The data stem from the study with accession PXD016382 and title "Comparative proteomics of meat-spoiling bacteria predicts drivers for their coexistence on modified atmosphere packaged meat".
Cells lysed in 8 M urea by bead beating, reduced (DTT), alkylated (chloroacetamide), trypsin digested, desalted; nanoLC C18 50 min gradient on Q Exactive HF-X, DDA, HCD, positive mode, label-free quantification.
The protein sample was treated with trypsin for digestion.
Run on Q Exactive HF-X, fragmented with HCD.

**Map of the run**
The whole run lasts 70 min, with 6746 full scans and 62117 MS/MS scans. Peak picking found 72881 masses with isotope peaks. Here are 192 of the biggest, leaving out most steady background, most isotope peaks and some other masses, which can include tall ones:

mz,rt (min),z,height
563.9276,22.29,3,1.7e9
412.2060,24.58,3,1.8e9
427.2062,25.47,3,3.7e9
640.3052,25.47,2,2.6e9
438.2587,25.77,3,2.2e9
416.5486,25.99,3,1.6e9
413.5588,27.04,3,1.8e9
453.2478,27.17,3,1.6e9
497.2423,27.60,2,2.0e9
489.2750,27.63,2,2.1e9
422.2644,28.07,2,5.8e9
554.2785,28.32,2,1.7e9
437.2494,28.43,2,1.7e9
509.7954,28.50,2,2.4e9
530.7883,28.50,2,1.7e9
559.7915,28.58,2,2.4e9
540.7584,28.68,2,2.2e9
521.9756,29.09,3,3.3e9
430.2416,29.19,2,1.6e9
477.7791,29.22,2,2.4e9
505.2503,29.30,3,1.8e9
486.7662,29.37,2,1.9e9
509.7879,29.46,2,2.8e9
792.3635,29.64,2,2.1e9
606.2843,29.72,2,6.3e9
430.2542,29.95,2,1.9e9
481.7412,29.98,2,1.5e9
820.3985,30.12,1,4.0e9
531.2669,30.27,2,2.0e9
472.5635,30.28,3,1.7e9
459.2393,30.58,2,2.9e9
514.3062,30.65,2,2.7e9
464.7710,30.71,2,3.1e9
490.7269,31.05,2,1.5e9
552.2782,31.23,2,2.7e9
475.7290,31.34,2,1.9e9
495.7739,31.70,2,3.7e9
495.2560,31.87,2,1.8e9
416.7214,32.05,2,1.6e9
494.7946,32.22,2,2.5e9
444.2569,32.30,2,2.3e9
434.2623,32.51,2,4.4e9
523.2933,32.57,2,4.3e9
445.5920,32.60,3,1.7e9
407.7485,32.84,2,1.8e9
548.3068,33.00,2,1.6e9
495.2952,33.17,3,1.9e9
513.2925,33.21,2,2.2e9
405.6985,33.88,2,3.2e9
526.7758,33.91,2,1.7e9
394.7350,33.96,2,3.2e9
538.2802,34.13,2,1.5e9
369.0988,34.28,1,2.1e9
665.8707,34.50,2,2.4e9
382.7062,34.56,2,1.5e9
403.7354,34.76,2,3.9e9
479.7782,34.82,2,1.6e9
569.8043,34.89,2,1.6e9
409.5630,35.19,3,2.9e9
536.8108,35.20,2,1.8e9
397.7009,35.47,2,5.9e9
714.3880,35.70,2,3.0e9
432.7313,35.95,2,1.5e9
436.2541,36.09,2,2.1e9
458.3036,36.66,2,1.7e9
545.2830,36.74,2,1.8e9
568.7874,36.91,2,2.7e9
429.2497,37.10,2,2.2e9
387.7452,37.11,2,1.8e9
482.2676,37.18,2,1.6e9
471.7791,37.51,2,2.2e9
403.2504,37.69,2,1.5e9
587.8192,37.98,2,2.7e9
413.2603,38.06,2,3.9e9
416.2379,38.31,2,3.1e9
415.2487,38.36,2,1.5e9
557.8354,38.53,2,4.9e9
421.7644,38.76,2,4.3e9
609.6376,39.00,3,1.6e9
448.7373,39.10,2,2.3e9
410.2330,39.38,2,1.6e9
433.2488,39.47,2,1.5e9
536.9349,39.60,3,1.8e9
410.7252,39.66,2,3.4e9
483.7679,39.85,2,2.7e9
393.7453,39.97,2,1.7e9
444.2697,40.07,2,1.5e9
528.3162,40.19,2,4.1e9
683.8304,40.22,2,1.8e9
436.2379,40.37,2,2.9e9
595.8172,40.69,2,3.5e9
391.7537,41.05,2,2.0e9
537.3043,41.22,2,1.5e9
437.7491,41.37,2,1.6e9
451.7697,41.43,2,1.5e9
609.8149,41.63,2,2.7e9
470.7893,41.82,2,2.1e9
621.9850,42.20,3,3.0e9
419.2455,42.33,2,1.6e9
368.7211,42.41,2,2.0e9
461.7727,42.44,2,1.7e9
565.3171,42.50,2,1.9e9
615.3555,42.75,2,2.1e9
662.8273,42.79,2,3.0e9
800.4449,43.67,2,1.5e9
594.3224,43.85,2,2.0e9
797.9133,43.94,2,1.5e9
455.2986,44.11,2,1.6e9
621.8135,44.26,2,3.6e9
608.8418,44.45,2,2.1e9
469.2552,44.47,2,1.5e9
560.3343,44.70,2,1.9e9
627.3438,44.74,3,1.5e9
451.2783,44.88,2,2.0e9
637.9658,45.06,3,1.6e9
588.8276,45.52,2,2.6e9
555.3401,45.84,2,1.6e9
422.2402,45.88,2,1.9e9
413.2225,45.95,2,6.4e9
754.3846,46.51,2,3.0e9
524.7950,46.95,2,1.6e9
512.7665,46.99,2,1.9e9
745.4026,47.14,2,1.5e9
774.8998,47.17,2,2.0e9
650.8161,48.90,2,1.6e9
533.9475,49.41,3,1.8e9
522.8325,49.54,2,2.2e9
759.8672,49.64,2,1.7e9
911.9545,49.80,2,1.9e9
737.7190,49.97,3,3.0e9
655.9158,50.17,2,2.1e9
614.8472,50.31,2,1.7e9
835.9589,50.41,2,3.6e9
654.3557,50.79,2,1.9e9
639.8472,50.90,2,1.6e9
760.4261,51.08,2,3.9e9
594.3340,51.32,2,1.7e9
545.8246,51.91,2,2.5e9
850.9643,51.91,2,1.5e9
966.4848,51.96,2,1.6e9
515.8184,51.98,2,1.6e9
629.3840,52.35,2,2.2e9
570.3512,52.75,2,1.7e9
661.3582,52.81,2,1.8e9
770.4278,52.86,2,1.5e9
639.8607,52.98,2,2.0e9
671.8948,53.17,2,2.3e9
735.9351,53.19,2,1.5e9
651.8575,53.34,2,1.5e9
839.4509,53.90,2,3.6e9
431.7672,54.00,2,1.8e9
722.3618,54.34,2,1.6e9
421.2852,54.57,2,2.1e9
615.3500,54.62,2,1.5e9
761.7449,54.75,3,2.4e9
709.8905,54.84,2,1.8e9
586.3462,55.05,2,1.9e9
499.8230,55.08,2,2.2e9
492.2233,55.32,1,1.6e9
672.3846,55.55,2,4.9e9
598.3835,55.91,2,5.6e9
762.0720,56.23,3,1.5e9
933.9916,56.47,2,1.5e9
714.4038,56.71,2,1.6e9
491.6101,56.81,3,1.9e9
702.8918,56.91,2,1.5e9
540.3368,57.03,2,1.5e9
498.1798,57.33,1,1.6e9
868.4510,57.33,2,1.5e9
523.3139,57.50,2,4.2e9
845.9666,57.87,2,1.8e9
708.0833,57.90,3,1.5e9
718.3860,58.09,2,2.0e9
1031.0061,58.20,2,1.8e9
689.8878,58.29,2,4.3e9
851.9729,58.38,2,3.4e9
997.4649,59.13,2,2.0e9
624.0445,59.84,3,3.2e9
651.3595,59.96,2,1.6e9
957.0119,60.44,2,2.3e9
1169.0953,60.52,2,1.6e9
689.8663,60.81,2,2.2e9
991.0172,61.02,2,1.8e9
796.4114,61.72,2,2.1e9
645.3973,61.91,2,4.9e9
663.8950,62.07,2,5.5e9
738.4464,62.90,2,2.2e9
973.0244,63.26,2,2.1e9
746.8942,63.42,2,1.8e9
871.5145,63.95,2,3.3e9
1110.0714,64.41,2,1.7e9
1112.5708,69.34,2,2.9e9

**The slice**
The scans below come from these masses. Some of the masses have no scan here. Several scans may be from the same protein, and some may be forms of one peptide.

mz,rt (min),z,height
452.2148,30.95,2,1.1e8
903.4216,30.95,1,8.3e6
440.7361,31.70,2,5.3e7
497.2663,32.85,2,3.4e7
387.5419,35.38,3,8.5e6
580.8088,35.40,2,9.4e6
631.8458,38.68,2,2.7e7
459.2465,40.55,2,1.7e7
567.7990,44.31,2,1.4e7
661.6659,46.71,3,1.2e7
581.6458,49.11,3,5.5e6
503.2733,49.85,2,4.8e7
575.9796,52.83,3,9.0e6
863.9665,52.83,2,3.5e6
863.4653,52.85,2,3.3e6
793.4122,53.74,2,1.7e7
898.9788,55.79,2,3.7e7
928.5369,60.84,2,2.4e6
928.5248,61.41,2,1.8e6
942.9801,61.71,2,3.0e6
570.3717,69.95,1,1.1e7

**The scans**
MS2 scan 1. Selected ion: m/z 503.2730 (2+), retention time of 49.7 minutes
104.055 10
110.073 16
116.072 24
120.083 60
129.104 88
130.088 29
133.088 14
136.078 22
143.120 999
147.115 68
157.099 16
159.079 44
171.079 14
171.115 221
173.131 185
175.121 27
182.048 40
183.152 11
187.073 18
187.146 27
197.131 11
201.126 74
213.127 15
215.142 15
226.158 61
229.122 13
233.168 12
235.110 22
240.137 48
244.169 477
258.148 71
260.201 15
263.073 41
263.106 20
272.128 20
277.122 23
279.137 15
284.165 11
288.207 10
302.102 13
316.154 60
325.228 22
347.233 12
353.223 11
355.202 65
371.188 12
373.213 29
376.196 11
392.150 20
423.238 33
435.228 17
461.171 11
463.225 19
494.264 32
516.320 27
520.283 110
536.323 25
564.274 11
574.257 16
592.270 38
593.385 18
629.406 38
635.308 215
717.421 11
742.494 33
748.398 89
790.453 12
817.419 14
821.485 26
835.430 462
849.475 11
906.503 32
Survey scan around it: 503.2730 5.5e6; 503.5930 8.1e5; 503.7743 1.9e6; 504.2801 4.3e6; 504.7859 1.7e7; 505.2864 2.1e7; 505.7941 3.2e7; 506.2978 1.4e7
Peptide matches:
1) GISLDFEPK	99%
Source protein: Phosphate ABC transporter ATP-binding protein (pstB, A0A2R7ZY39)
Ion assignments:
- 120.083: immonium F
- 129.104: y1-H2O
- 130.088: y1-NH3
- 143.120: a2
- 147.115: y1
- 171.115: b2
- 173.131: IS-CO internal
- 201.126: IS internal
- 226.158: y2-H2O
- 229.122: LD internal
- 235.110: DF-CO internal
- 240.137: b3-H2O
- 244.169: y2
- 258.148: b3
- 263.106: DF internal
- 277.122: FE internal
- 316.154: SLD internal
- 353.223: b4-H2O
- 355.202: y3-H2O
- 373.213: y3
- 392.150: DFE internal
- 463.225: SLDF internal
- 494.264: parent-H2O²⁺
- 520.283: y4
- 635.308: y5
- 748.398: y6
- 817.419: y7-H2O
- 835.430: y7

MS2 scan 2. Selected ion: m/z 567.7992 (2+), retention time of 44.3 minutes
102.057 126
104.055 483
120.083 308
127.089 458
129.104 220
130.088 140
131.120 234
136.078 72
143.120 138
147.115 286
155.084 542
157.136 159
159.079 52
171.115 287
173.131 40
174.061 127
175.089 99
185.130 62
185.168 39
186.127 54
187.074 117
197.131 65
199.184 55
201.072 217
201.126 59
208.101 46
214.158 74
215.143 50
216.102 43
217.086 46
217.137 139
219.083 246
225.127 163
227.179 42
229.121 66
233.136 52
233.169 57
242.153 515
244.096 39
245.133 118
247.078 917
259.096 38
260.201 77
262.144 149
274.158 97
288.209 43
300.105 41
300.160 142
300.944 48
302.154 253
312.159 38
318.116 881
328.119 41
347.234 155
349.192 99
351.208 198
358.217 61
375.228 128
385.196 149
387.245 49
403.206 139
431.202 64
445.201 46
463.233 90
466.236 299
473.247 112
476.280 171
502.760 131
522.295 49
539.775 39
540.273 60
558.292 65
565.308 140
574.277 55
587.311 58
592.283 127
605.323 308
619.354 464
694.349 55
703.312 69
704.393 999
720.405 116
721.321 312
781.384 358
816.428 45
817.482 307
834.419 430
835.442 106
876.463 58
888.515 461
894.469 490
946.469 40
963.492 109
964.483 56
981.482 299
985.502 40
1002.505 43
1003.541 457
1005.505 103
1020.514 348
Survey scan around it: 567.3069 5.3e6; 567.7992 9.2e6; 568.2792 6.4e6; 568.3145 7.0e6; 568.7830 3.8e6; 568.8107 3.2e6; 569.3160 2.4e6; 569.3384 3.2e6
Peptide matches:
1) MDAIVEESLK	99%
Source protein: Phosphate ABC transporter ATP-binding protein (pstB, A0A2R7ZY39)
Ion assignments:
- 102.057: immonium E
- 104.055: immonium M
- 129.104: y1-H2O
- 130.088: y1-NH3
- 147.115: y1
- 219.083: a2
- 247.078: b2
- 260.201: y2
- 300.105: b3-H2O
- 318.116: b3
- 347.234: y3
- 403.206: a4
- 431.202: b4
- 445.201: VEES internal
- 476.280: y4
- 587.311: y5-H2O
- 605.323: y5
- 704.393: y6
- 817.482: y7
- 888.515: y8
- 1003.541: y9
Likely also present: LGENTPFLDK (2+), giving b2 171.115, y2 262.144, b3 300.160, y3 375.228, y5 619.354, y6 720.405, y8 963.492, y9 1020.514

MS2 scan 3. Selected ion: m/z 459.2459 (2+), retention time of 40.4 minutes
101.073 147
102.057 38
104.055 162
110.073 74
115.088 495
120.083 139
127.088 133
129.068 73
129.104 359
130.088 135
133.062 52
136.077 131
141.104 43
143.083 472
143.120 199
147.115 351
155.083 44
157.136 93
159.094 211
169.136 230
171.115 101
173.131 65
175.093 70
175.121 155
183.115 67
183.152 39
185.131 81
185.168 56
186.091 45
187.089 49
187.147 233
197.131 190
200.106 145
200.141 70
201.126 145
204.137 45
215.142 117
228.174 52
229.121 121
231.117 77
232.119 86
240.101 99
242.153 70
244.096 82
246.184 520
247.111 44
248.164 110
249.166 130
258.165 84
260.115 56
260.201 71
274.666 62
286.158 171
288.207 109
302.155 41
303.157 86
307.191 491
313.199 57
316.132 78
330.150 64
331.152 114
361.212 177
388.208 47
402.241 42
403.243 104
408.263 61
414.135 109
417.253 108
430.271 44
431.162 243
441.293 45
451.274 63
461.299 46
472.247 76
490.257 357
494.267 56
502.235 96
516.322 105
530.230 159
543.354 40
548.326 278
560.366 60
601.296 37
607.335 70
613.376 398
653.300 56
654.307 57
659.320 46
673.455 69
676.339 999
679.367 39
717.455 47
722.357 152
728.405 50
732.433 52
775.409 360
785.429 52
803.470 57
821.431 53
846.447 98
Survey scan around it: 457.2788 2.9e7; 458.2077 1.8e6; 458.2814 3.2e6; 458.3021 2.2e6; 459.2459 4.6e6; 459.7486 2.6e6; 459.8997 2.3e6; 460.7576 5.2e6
Peptide matches:
1) AAVWEDVK	99%
Source protein: Phosphate ABC transporter ATP-binding protein (pstB, A0A2R7ZY39)
Ion assignments:
- 102.057: immonium E
- 115.088: a2
- 129.104: y1-H2O
- 130.088: y1-NH3
- 143.083: b2
- 147.115: y1
- 159.094: immonium W
- 228.174: y2-H2O
- 242.153: b3
- 246.184: y2
- 361.212: y3
- 388.208: y6²⁺
- 431.162: WED internal
- 472.247: y4-H2O
- 490.257: y4
- 530.230: VWED internal
- 676.339: y5
- 775.409: y6
- 846.447: y7

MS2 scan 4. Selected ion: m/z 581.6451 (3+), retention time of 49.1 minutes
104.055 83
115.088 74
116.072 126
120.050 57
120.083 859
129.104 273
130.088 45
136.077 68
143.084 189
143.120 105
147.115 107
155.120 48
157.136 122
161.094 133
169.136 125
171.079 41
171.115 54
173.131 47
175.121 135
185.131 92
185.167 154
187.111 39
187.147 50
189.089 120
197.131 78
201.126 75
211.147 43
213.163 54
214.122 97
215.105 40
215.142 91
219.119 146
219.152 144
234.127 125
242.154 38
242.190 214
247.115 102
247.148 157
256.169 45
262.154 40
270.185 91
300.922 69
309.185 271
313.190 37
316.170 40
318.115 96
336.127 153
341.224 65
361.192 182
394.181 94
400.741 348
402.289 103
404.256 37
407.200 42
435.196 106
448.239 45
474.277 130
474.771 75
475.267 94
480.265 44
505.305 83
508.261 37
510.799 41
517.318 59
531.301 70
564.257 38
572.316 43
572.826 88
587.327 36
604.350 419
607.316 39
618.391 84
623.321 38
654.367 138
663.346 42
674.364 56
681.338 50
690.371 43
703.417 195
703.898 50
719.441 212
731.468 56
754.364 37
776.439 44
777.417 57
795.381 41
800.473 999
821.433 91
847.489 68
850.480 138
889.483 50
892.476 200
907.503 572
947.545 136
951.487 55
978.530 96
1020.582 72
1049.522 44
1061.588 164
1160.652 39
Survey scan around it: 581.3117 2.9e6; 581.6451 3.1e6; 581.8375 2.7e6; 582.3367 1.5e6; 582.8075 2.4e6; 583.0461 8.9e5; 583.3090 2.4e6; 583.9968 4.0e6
Peptide matches:
1) STM(ox)VFVNFPVSDVKR as its M+1 isotope	99%
Source protein: Glyoxalase (CKN69_08655, A0A7Z8CY26)
Ion assignments:
- 104.055: immonium M
- 120.083: immonium F
- 161.094: a2
- 169.136: PV-CO internal
- 171.079: b2-H2O
- 175.121: y1
- 187.111: VS internal
- 189.089: b2
- 197.131: PV internal
- 214.122: VN internal
- 215.105: DV internal
- 219.119: M(ox)V-CO internal
- 219.152: VF-CO internal
- 247.115: M(ox)V internal
- 247.148: VF internal
- 318.115: b3-H2O
- 336.127: b3
- 361.192: FVN internal
- 400.741: y7²⁺
- 402.289: y3
- 407.200: a4
- 435.196: b4
- 474.277: y8²⁺
- 508.261: FVNF internal
- 517.318: y4
- 531.301: y9²⁺
- 564.257: b5-H2O
- 572.316: y10-NH3²⁺
- 587.327: y5-NH3
- 604.350: y5
- 654.367: y11²⁺
- 681.338: b6
- 703.417: y6
- 703.898: y12²⁺
- 777.417: y13²⁺
- 795.381: b7
- 800.473: y7
- 947.545: y8
- 1061.588: y9
- 1160.652: y10

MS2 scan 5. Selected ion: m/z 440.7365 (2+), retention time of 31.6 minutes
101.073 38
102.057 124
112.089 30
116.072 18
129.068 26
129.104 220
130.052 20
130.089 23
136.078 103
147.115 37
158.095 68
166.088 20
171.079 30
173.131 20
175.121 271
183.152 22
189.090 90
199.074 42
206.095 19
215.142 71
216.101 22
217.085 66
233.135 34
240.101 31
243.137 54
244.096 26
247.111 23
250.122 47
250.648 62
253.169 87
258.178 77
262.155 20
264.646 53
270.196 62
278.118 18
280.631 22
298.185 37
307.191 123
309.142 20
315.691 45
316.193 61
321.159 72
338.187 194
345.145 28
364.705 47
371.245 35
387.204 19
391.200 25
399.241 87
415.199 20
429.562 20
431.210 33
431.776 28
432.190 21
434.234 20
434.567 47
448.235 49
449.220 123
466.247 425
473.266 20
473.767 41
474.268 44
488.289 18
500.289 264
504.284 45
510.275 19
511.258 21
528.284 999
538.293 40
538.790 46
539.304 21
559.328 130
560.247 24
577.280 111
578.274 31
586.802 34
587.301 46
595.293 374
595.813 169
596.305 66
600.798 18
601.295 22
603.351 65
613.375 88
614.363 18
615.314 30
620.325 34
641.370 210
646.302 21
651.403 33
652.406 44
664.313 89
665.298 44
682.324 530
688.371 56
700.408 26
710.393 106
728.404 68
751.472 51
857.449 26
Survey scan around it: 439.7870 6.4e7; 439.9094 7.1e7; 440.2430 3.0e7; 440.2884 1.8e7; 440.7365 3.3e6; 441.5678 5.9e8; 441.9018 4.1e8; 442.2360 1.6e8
Peptide matches:
1) NYVIESR	70%
Source protein: Phosphate ABC transporter ATP-binding protein (pstB, A0A2R7ZY39), if the peptide is right
Ion assignments:
- 102.057: immonium E
- 112.089: immonium R-NH3
- 136.078: immonium Y
- 158.095: y1-NH3
- 175.121: y1
- 250.122: a2
- 262.155: y2
- 278.118: b2
- 391.200: y3
- 504.284: y4
- 603.351: y5
Likely also present: LREEISEQYR (3+), giving b2 270.196, y2 338.187, b3 399.241, y3 466.247, b4 528.284, y4 595.293, b5 641.370, y5 682.324, b6 728.404, b7 857.449

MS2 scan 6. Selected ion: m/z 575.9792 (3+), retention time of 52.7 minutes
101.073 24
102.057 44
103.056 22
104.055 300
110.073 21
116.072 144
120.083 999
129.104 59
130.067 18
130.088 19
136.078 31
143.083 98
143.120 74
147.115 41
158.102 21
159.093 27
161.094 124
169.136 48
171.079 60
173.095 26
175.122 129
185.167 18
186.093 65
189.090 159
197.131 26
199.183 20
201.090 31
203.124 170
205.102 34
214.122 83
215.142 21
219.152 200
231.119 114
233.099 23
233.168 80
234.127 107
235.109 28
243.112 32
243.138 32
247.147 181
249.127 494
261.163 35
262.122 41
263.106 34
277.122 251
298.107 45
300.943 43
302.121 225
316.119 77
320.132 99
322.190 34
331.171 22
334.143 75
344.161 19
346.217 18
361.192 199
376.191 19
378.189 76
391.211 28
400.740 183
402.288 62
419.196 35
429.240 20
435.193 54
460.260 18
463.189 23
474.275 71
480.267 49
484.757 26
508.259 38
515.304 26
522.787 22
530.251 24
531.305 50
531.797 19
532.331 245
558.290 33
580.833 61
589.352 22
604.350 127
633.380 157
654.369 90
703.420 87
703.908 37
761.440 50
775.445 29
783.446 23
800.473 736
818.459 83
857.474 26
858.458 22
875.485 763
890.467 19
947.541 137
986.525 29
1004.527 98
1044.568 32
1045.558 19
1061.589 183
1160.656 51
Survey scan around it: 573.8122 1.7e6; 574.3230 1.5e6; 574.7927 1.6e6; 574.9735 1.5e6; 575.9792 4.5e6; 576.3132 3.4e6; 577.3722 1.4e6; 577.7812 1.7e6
Peptide matches:
1) STMVFVNFPVSDVKR	99%
Source protein: Glyoxalase (CKN69_08655, A0A7Z8CY26)
Ion assignments:
- 104.055: immonium M
- 120.083: immonium F
- 161.094: a2
- 169.136: PV-CO internal
- 171.079: b2-H2O
- 175.122: y1
- 189.090: b2
- 197.131: PV internal
- 203.124: MV-CO internal
- 205.102: TM-CO internal
- 214.122: VN internal
- 219.152: VF-CO internal
- 231.119: MV internal
- 233.099: TM internal
- 234.127: NF-CO internal
- 247.147: VF internal
- 262.122: NF internal
- 302.121: b3-H2O
- 320.132: b3
- 346.217: VFV internal
- 361.192: FVN internal
- 378.189: MVF internal
- 400.740: y7²⁺
- 402.288: y3
- 460.260: VFVN internal
- 474.275: y8²⁺
- 508.259: FVNF internal
- 522.787: y9-NH3²⁺
- 580.833: y10²⁺
- 604.350: y5
- 654.369: y11²⁺
- 703.420: y6
- 703.908: y12²⁺
- 783.446: y7-NH3
- 800.473: y7
- 947.541: y8
- 1044.568: y9-NH3
- 1061.589: y9
- 1160.656: y10

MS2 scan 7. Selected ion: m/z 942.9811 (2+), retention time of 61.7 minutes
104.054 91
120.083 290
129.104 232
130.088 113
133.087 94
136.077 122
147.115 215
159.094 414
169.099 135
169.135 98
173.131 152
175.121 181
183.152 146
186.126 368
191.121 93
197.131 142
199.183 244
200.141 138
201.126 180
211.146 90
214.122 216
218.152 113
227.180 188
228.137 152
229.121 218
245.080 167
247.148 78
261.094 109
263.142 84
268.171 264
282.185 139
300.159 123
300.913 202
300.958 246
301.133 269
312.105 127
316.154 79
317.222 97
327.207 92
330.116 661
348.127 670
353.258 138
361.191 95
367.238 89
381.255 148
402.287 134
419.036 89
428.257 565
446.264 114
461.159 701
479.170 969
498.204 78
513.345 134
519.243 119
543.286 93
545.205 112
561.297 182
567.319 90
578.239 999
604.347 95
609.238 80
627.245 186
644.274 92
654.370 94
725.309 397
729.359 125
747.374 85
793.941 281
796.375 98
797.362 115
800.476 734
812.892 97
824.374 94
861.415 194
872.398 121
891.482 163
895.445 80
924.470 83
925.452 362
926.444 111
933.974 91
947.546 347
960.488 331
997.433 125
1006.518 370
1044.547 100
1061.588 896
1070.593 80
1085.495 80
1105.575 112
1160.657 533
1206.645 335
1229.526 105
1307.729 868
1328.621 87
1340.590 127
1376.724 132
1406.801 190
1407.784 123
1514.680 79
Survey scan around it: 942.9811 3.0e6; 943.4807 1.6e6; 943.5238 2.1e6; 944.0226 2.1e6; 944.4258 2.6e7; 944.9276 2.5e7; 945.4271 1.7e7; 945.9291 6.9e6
Compared with scan 6, this peptide measures about 159.03 Da heavier. The peaks in common include scan 6's y1, y3, y5, y7, y8, y9, y10 and y11²⁺. Shifted by that mass: scan 6's b2 to 348.127 (b3 here), b3 to 479.170 (b4 here).
Peptide matches:
1) (fo)-MSTMVFVNFPVSDVKR	90%
Source protein: Glyoxalase (CKN69_08655, A0A7Z8CY26)
Ion assignments:
- 104.054: immonium M
- 120.083: immonium F
- 169.135: PV-CO internal
- 175.121: y1
- 186.126: VN-CO internal
- 197.131: PV internal
- 214.122: VN internal
- 247.148: VF internal
- 330.116: b3-H2O
- 348.127: b3
- 361.191: FVN internal
- 402.287: y3
- 461.159: b4-H2O
- 479.170: b4
- 578.239: b5
- 604.347: y5
- 654.370: y11²⁺
- 725.309: b6
- 800.476: y7
- 824.374: b7
- 933.974: parent-H2O²⁺
- 947.546: y8
- 1061.588: y9
- 1085.495: b9
- 1160.657: y10
- 1307.729: y11
- 1406.801: y12

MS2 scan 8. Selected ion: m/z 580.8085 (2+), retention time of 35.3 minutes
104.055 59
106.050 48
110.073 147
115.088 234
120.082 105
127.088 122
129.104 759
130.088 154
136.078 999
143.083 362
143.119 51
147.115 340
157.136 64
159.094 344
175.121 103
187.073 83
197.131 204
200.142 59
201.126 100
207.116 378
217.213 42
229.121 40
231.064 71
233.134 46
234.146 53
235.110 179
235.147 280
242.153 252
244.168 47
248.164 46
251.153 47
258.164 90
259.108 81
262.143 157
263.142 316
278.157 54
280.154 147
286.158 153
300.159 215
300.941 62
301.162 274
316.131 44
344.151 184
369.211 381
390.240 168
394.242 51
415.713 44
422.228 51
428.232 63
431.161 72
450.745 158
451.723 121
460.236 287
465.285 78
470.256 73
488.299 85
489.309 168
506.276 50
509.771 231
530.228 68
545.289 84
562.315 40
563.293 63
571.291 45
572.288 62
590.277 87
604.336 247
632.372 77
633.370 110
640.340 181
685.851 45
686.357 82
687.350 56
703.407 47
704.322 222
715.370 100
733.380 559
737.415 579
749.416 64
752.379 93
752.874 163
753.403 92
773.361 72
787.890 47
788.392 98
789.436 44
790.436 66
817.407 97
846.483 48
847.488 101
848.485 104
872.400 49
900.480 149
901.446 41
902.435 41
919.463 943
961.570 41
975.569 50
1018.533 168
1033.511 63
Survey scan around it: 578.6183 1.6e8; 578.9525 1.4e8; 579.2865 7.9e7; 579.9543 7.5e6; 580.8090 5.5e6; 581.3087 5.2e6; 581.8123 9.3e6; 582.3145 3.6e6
Against scan 3, this peptide measures about 243.13 Da heavier. Recurring here: scan 3's b2, b3 and y1. Moved by the same mass: that scan's y2 to 489.309 (y4 here), y3 to 604.336 (y5 here), y4 to 733.380 (y6 here), y5 to 919.463 (y7 here), y6 to 1018.533 (y8 here).
Peptide matches:
1) AAVWEDVKDK	99%
Source protein: Phosphate ABC transporter ATP-binding protein (pstB, A0A2R7ZY39)
Ion assignments:
- 115.088: a2
- 129.104: y1-H2O
- 130.088: y1-NH3
- 143.083: b2
- 147.115: y1
- 159.094: immonium W
- 242.153: b3
- 262.143: y2
- 344.151: EDV internal
- 390.240: y3
- 428.232: b4
- 431.161: WED internal
- 451.723: y7-NH3²⁺
- 460.236: y7²⁺
- 489.309: y4
- 509.771: y8²⁺
- 530.228: VWED internal
- 545.289: y9²⁺
- 604.336: y5
- 715.370: y6-H2O
- 733.380: y6
- 901.446: y7-H2O
- 902.435: y7-NH3
- 919.463: y7
- 1018.533: y8

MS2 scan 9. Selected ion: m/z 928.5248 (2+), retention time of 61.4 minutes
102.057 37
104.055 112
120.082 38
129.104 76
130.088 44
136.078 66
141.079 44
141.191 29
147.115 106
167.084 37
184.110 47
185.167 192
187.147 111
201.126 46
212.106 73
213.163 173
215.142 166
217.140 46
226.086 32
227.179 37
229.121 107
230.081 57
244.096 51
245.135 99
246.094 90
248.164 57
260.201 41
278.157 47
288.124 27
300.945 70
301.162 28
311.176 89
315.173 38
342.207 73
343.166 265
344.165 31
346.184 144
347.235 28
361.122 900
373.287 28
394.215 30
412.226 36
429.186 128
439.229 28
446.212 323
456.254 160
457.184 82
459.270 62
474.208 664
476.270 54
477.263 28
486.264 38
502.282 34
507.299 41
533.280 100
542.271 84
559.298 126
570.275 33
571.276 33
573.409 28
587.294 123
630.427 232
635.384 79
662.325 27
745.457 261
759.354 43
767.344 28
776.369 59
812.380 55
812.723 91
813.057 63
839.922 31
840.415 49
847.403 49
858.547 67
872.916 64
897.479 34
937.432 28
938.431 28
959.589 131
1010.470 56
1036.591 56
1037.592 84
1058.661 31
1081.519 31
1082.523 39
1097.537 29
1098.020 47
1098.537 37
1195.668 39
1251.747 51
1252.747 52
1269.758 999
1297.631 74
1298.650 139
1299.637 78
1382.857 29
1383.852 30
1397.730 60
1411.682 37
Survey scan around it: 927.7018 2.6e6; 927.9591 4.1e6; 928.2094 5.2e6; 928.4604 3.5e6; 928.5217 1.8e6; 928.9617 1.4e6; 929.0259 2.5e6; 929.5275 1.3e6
Peptide matches:
1) MNDLIPNVTIN(deam)GTVLLK	99%
Source protein: Phosphate ABC transporter ATP-binding protein (pstB, A0A2R7ZY39)
Ion assignments:
- 104.055: immonium M
- 129.104: y1-H2O
- 130.088: y1-NH3
- 147.115: y1
- 184.110: PN-CO internal
- 185.167: VL-CO internal
- 187.147: TI-CO internal
- 201.126: VT internal
- 212.106: PN internal
- 213.163: VL internal
- 215.142: TI internal
- 227.179: LI internal
- 229.121: DL internal
- 230.081: ND internal
- 246.094: b2
- 260.201: y2
- 311.176: PNV internal
- 315.173: NVT internal
- 342.207: DLI internal
- 343.166: NDL internal
- 361.122: b3
- 373.287: y3
- 412.226: PNVT internal
- 446.212: a4
- 456.254: NDLI internal
- 457.184: b4-NH3
- 474.208: b4
- 559.298: a5
- 573.409: y5
- 587.294: b5
- 630.427: y6
- 635.384: y12²⁺
- 745.457: y7
- 858.547: y8
- 959.589: y9
- 1058.661: y10
- 1251.747: y12-H2O
- 1252.747: y12-H2O M+1
- 1269.758: y12

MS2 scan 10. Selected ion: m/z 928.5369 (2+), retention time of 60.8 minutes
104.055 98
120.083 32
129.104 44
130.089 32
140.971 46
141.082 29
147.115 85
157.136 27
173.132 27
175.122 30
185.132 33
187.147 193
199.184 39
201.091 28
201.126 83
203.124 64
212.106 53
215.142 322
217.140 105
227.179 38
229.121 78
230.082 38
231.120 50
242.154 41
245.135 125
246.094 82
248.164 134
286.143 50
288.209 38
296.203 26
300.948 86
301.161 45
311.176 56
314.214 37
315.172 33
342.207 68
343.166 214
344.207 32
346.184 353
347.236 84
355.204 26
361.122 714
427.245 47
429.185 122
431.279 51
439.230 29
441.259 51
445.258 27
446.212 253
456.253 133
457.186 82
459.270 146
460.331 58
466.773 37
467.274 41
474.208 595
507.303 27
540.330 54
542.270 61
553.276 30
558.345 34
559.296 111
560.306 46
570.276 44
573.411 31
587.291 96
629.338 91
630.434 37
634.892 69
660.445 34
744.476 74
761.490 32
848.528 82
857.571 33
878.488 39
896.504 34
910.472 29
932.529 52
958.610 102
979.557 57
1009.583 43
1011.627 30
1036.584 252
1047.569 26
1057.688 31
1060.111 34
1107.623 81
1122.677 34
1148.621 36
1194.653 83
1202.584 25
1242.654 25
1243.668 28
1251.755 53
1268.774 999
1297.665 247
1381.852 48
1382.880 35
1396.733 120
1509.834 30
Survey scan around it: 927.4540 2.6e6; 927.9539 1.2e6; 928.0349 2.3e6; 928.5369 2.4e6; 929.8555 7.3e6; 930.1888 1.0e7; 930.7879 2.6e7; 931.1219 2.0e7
Peptide matches:
1) MNDLIPNVTINGTVLLK as its M+1 isotope	90%
Source protein: Phosphate ABC transporter ATP-binding protein (pstB, A0A2R7ZY39)
Ion assignments:
- 104.055: immonium M
- 129.104: y1-H2O
- 130.089: y1-NH3
- 147.115: y1
- 246.094: b2
- 296.203: VTI-H2O internal
- 311.176: PNV internal
- 314.214: VTI internal
- 315.172: NVT internal
- 342.207: DLI internal
- 343.166: NDL internal
- 361.122: b3
- 446.212: a4
- 456.253: NDLI internal
- 457.186: b4-NH3
- 474.208: b4
- 559.296: a5
- 587.291: b5
- 634.892: y12²⁺
- 744.476: y7
- 958.610: y9
- 1251.755: y12-NH3
- 1268.774: y12
- 1381.852: y13

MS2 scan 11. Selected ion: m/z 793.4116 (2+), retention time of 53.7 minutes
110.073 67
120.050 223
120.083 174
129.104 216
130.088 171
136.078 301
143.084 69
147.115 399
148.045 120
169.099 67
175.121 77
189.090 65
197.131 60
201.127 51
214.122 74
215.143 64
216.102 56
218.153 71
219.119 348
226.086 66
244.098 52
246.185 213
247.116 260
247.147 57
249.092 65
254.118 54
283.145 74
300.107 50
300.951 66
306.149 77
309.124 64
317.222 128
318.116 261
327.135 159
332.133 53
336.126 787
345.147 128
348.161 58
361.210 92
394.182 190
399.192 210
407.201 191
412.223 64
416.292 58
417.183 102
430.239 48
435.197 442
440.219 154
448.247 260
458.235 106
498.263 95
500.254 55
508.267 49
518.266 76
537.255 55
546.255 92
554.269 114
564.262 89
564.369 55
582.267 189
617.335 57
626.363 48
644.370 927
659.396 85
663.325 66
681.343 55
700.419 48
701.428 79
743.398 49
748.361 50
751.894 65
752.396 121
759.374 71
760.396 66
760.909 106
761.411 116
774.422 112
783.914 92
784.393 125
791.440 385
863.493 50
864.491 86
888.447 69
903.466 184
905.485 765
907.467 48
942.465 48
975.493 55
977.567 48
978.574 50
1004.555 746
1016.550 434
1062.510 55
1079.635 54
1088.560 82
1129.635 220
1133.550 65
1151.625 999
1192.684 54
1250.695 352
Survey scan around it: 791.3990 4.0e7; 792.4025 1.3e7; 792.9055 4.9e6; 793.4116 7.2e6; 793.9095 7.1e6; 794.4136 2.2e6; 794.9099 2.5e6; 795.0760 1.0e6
Peptide matches:
1) STM(ox)VFVNFPVSDVK	99%
Source protein: Glyoxalase (CKN69_08655, A0A7Z8CY26)
Ion assignments:
- 120.083: immonium F
- 129.104: y1-H2O
- 130.088: y1-NH3
- 147.115: y1
- 189.090: b2
- 197.131: PV internal
- 214.122: VN internal
- 219.119: M(ox)V-CO internal
- 246.185: y2
- 247.116: M(ox)V internal
- 247.147: VF internal
- 249.092: TM(ox) internal
- 318.116: b3-H2O
- 336.126: b3
- 348.161: TM(ox)V internal
- 361.210: y3
- 394.182: M(ox)VF internal
- 399.192: PVSD internal
- 407.201: a4
- 417.183: b4-H2O
- 430.239: y4-H2O
- 435.197: b4
- 448.247: y4
- 498.263: PVSDV internal
- 518.266: b5-CH4SO
- 554.269: a5
- 582.267: b5
- 617.335: y11-NH3²⁺
- 626.363: y6-H2O
- 644.370: y6
- 663.325: b6-H2O
- 681.343: b6
- 761.411: parent-CH4SO²⁺
- 791.440: y7
- 905.485: y8
- 1004.555: y9
- 1151.625: y10
- 1250.695: y11
Likely also present: ENTLILEDSINGIR (2+), giving y1 175.121, b2 244.098, b3 345.147, y6 659.396, y7 774.422, y8 903.466, y9 1016.550, y10 1129.635

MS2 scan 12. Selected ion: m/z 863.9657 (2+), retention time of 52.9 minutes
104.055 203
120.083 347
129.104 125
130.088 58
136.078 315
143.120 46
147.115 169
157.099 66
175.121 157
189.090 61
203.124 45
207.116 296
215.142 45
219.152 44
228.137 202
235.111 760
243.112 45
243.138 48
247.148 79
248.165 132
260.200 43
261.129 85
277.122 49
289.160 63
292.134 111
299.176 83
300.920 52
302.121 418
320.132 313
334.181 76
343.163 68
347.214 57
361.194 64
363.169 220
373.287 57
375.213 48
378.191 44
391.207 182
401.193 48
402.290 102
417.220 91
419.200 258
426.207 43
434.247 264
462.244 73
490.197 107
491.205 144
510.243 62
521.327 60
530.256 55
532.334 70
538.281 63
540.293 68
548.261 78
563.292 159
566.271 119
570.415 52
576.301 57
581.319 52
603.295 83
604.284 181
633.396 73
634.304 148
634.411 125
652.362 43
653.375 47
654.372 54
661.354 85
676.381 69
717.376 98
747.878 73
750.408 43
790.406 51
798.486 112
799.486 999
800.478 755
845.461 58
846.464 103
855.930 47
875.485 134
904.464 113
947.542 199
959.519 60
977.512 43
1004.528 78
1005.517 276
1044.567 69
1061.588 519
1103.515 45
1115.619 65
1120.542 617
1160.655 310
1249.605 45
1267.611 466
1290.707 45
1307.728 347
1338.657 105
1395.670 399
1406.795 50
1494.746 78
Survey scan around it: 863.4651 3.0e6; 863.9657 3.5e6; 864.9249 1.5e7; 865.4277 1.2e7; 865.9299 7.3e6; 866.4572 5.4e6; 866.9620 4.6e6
Peptide matches:
1) STMVFVNFPVSDVKR as its M+1 isotope	99%
Source protein: Glyoxalase (CKN69_08655, A0A7Z8CY26)
Ion assignments:
- 104.055: immonium M
- 120.083: immonium F
- 175.121: y1
- 189.090: b2
- 292.134: a3
- 302.121: b3-H2O
- 320.132: b3
- 361.194: FVN internal
- 378.191: MVF internal
- 391.207: a4
- 401.193: b4-H2O
- 402.290: y3
- 419.200: b4
- 548.261: b5-H2O
- 566.271: b5
- 654.372: y11²⁺
- 800.478: y7
- 947.542: y8
- 1044.567: y9-NH3
- 1061.588: y9
- 1160.655: y10
- 1290.707: y11-NH3
- 1307.728: y11
- 1406.795: y12

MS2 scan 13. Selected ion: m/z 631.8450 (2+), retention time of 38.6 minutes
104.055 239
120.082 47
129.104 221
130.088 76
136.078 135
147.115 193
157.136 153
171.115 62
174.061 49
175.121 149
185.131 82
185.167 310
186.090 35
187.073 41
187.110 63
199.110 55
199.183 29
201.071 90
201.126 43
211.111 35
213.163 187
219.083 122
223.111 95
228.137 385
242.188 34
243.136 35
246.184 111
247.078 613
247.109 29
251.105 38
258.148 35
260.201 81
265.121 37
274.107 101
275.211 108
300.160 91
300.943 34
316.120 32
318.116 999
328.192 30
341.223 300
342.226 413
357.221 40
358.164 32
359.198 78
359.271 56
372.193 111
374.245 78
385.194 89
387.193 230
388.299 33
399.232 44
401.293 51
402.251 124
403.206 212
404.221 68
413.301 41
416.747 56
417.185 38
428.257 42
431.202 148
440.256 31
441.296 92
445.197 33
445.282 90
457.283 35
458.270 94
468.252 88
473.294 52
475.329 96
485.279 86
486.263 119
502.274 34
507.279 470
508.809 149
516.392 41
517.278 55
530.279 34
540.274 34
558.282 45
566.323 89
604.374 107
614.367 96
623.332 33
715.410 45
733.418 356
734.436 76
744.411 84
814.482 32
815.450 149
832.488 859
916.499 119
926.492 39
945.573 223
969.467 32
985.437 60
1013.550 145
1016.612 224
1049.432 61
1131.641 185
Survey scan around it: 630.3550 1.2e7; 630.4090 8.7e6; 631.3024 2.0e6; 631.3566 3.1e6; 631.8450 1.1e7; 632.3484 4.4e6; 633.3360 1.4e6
Relative to scan 2, this peptide measures about 128.09 Da heavier. Recurring here: that scan's b2, b3, b4 and y1. Moved by the same mass: scan 2's y2 to 388.299 (y3 here), y3 to 475.329 (y4 here), y4 to 604.374 (y5 here), y5 to 733.418 (y6 here), y6 to 832.488 (y7 here).
Peptide matches:
1) MDAIVEESLKK	99%
Source protein: Phosphate ABC transporter ATP-binding protein (pstB, A0A2R7ZY39)
Ion assignments:
- 104.055: immonium M
- 129.104: y1-H2O
- 130.088: y1-NH3
- 147.115: y1
- 157.136: AI-CO internal
- 185.131: AI internal
- 185.167: IV-CO internal
- 187.073: DA internal
- 201.126: SL internal
- 213.163: IV internal
- 219.083: a2
- 242.188: LK internal
- 247.078: b2
- 275.211: y2
- 300.160: DAI internal
- 318.116: b3
- 358.164: VEE internal
- 388.299: y3
- 399.232: DAIV internal
- 403.206: a4
- 416.747: y7²⁺
- 431.202: b4
- 445.197: VEES internal
- 458.270: ESLK internal
- 473.294: y8²⁺
- 475.329: y4
- 508.809: y9²⁺
- 566.323: y10²⁺
- 604.374: y5
- 623.332: parent-NH3²⁺
- 715.410: y6-H2O
- 733.418: y6
- 814.482: y7-H2O
- 832.488: y7
- 945.573: y8
- 1016.612: y9
- 1131.641: y10

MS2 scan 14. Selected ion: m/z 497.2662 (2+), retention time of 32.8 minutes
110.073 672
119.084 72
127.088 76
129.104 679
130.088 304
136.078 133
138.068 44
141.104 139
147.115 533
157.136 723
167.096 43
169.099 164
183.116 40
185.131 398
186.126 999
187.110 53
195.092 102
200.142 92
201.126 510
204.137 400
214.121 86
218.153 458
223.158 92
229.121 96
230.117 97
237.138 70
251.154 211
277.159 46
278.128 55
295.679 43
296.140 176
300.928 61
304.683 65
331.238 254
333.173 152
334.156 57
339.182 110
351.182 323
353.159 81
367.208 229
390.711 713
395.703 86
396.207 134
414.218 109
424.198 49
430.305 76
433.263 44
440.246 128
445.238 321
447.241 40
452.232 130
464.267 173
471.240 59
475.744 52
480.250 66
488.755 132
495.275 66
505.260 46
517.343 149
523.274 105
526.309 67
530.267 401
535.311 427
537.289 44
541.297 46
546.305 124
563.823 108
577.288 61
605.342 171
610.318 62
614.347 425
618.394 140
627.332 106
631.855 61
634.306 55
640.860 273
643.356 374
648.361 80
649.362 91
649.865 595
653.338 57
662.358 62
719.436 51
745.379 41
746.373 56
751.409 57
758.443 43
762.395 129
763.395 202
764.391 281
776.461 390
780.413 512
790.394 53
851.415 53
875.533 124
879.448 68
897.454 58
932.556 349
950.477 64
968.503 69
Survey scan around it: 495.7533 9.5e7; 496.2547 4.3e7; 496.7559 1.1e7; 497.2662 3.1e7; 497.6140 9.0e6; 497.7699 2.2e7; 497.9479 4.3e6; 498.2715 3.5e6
Peptide matches:
1) NVHLYYGK	99%
Source protein: Phosphate ABC transporter ATP-binding protein (pstB, A0A2R7ZY39)
Ion assignments:
- 110.073: immonium H
- 129.104: y1-H2O
- 130.088: y1-NH3
- 136.078: immonium Y
- 147.115: y1
- 186.126: a2
- 187.110: y2-NH3
- 204.137: y2
- 214.121: b2
- 333.173: b3-H2O
- 334.156: b3-NH3
- 351.182: b3
- 390.711: y6²⁺
- 395.703: b6²⁺
- 414.218: HLY internal
- 440.246: y7²⁺
- 447.241: b4-NH3
- 464.267: b4
- 488.755: parent-NH3²⁺
- 530.267: y4
- 577.288: HLYY internal
- 627.332: b5
- 643.356: y5
- 780.413: y6
- 790.394: b6

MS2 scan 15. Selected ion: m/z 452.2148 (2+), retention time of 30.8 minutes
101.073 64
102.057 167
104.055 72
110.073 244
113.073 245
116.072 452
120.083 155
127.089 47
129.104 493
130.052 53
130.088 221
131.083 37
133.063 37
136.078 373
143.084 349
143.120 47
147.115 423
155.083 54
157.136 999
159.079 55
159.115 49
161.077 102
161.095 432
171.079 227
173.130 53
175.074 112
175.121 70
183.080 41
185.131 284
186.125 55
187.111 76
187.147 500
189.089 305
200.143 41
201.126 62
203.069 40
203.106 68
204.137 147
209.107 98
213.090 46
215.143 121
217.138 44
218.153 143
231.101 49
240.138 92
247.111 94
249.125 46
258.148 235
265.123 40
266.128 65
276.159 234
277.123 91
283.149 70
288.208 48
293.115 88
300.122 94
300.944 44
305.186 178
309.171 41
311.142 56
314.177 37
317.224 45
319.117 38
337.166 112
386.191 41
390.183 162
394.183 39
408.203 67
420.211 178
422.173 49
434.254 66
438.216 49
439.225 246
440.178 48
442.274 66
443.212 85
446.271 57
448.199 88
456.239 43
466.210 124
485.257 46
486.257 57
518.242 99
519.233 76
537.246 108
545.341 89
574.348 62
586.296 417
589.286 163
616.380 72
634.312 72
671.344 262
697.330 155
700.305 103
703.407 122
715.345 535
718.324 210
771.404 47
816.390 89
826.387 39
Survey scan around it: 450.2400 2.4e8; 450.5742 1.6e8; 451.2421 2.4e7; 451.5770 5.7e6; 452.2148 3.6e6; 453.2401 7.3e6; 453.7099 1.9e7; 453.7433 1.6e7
Peptide matches:
1) STEFYEK	99%
Source protein: Glyoxalase (CKN69_08655, A0A7Z8CY26)
Ion assignments:
- 102.057: immonium E
- 120.083: immonium F
- 129.104: y1-H2O
- 130.088: y1-NH3
- 136.078: immonium Y
- 147.115: y1
- 161.095: a2
- 171.079: b2-H2O
- 189.089: b2
- 258.148: y2-H2O
- 276.159: y2
- 300.122: b3-H2O
- 439.225: y3
- 443.212: parent-H2O²⁺
- 586.296: y4
- 697.330: y5-H2O
- 715.345: y5
- 816.390: y6

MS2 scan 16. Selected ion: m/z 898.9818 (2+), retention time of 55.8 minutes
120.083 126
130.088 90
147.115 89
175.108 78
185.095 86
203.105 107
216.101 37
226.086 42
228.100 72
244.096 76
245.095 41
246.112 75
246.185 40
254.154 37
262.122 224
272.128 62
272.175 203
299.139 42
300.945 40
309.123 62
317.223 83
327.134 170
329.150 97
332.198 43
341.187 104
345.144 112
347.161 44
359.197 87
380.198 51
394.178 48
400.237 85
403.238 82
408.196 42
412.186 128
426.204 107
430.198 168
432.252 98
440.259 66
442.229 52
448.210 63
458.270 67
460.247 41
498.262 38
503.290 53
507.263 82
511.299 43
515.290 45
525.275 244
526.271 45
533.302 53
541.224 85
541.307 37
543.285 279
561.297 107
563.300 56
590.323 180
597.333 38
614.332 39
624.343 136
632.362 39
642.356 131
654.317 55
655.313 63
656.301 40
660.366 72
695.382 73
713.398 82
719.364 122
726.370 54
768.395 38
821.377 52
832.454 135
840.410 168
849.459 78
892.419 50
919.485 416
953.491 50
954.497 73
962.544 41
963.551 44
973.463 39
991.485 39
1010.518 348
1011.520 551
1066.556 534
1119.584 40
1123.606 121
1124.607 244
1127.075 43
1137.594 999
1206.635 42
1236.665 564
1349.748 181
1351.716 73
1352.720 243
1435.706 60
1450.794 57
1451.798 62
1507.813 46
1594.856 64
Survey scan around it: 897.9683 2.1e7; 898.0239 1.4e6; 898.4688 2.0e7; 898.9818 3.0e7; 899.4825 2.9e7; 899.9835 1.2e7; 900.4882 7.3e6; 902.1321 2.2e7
Peptide matches:
1) TTSGTLVAFSLESADAVK	99%
Source protein: Glyoxalase (CKN69_08655, A0A7Z8CY26)
Ion assignments:
- 120.083: immonium F
- 130.088: y1-NH3
- 147.115: y1
- 175.108: a2
- 185.095: b2-H2O
- 203.105: b2
- 228.100: TSG-H2O internal
- 246.112: TSG internal
- 246.185: y2
- 272.128: b3-H2O
- 317.223: y3
- 329.150: b4-H2O
- 347.161: b4
- 359.197: SGTL internal
- 430.198: b5-H2O
- 432.252: y4
- 448.210: b5
- 460.247: y9²⁺
- 503.290: y5
- 533.302: a6
- 543.285: b6-H2O
- 561.297: b6
- 590.323: y6
- 642.356: b7-H2O
- 660.366: b7
- 713.398: b8-H2O
- 719.364: y7
- 832.454: y8
- 919.485: y9
- 1066.556: y10
- 1119.584: y11-H2O
- 1137.594: y11
- 1236.665: y12
- 1349.748: y13
- 1450.794: y14
- 1451.798: y14 M+1
- 1507.813: y15
- 1594.856: y16
Likely also present: ENTVDLLGINYYQPR (2+), giving b2 244.096, y2 272.175, b3 345.144, y3 400.237, y4 563.300, y5 726.370, y6 840.410, y7 953.491, y8 1010.518, y9 1123.606, y11 1351.716

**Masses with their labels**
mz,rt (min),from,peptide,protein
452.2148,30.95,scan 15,STEFYEK,Glyoxalase (A0A7Z8CY26)
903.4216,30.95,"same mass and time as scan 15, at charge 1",STEFYEK,Glyoxalase (A0A7Z8CY26)
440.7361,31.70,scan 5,NYVIESR (uncertain),"pstB, if the peptide is right"
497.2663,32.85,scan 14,NVHLYYGK,pstB
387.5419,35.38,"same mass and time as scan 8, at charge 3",AAVWEDVKDK,pstB
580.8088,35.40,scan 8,AAVWEDVKDK,pstB
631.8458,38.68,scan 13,MDAIVEESLKK,pstB
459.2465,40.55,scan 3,AAVWEDVK,pstB
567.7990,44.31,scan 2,MDAIVEESLK,pstB
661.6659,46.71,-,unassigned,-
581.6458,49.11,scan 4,STM(ox)VFVNFPVSDVKR as its M+1 isotope,Glyoxalase (A0A7Z8CY26)
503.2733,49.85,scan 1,GISLDFEPK,pstB
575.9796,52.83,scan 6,STMVFVNFPVSDVKR,Glyoxalase (A0A7Z8CY26)
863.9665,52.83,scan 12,STMVFVNFPVSDVKR as its M+1 isotope,Glyoxalase (A0A7Z8CY26)
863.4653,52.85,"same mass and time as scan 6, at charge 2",STMVFVNFPVSDVKR,Glyoxalase (A0A7Z8CY26)
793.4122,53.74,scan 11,STM(ox)VFVNFPVSDVK,Glyoxalase (A0A7Z8CY26)
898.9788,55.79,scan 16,TTSGTLVAFSLESADAVK,Glyoxalase (A0A7Z8CY26)
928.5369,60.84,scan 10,MNDLIPNVTINGTVLLK as its M+1 isotope,pstB
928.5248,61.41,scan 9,MNDLIPNVTIN(deam)GTVLLK,pstB
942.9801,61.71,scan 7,(fo)-MSTMVFVNFPVSDVKR,Glyoxalase (A0A7Z8CY26)
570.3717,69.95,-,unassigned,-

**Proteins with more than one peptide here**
- Scans 1, 2, 3, 8, 9, 10, 13 and 14: 7 peptides of Phosphate ABC transporter ATP-binding protein (pstB, A0A2R7ZY39). These scans cover residues 12-19, 25-33, 56-72 and 123-143 of its 254 residues. Scan 5 may belong here too.
- Scans 4, 6, 7, 11, 12, 15 and 16: 5 peptides of Glyoxalase (CKN69_08655, A0A7Z8CY26). These scans cover residues 1-23 and 70-87 of its 132 residues.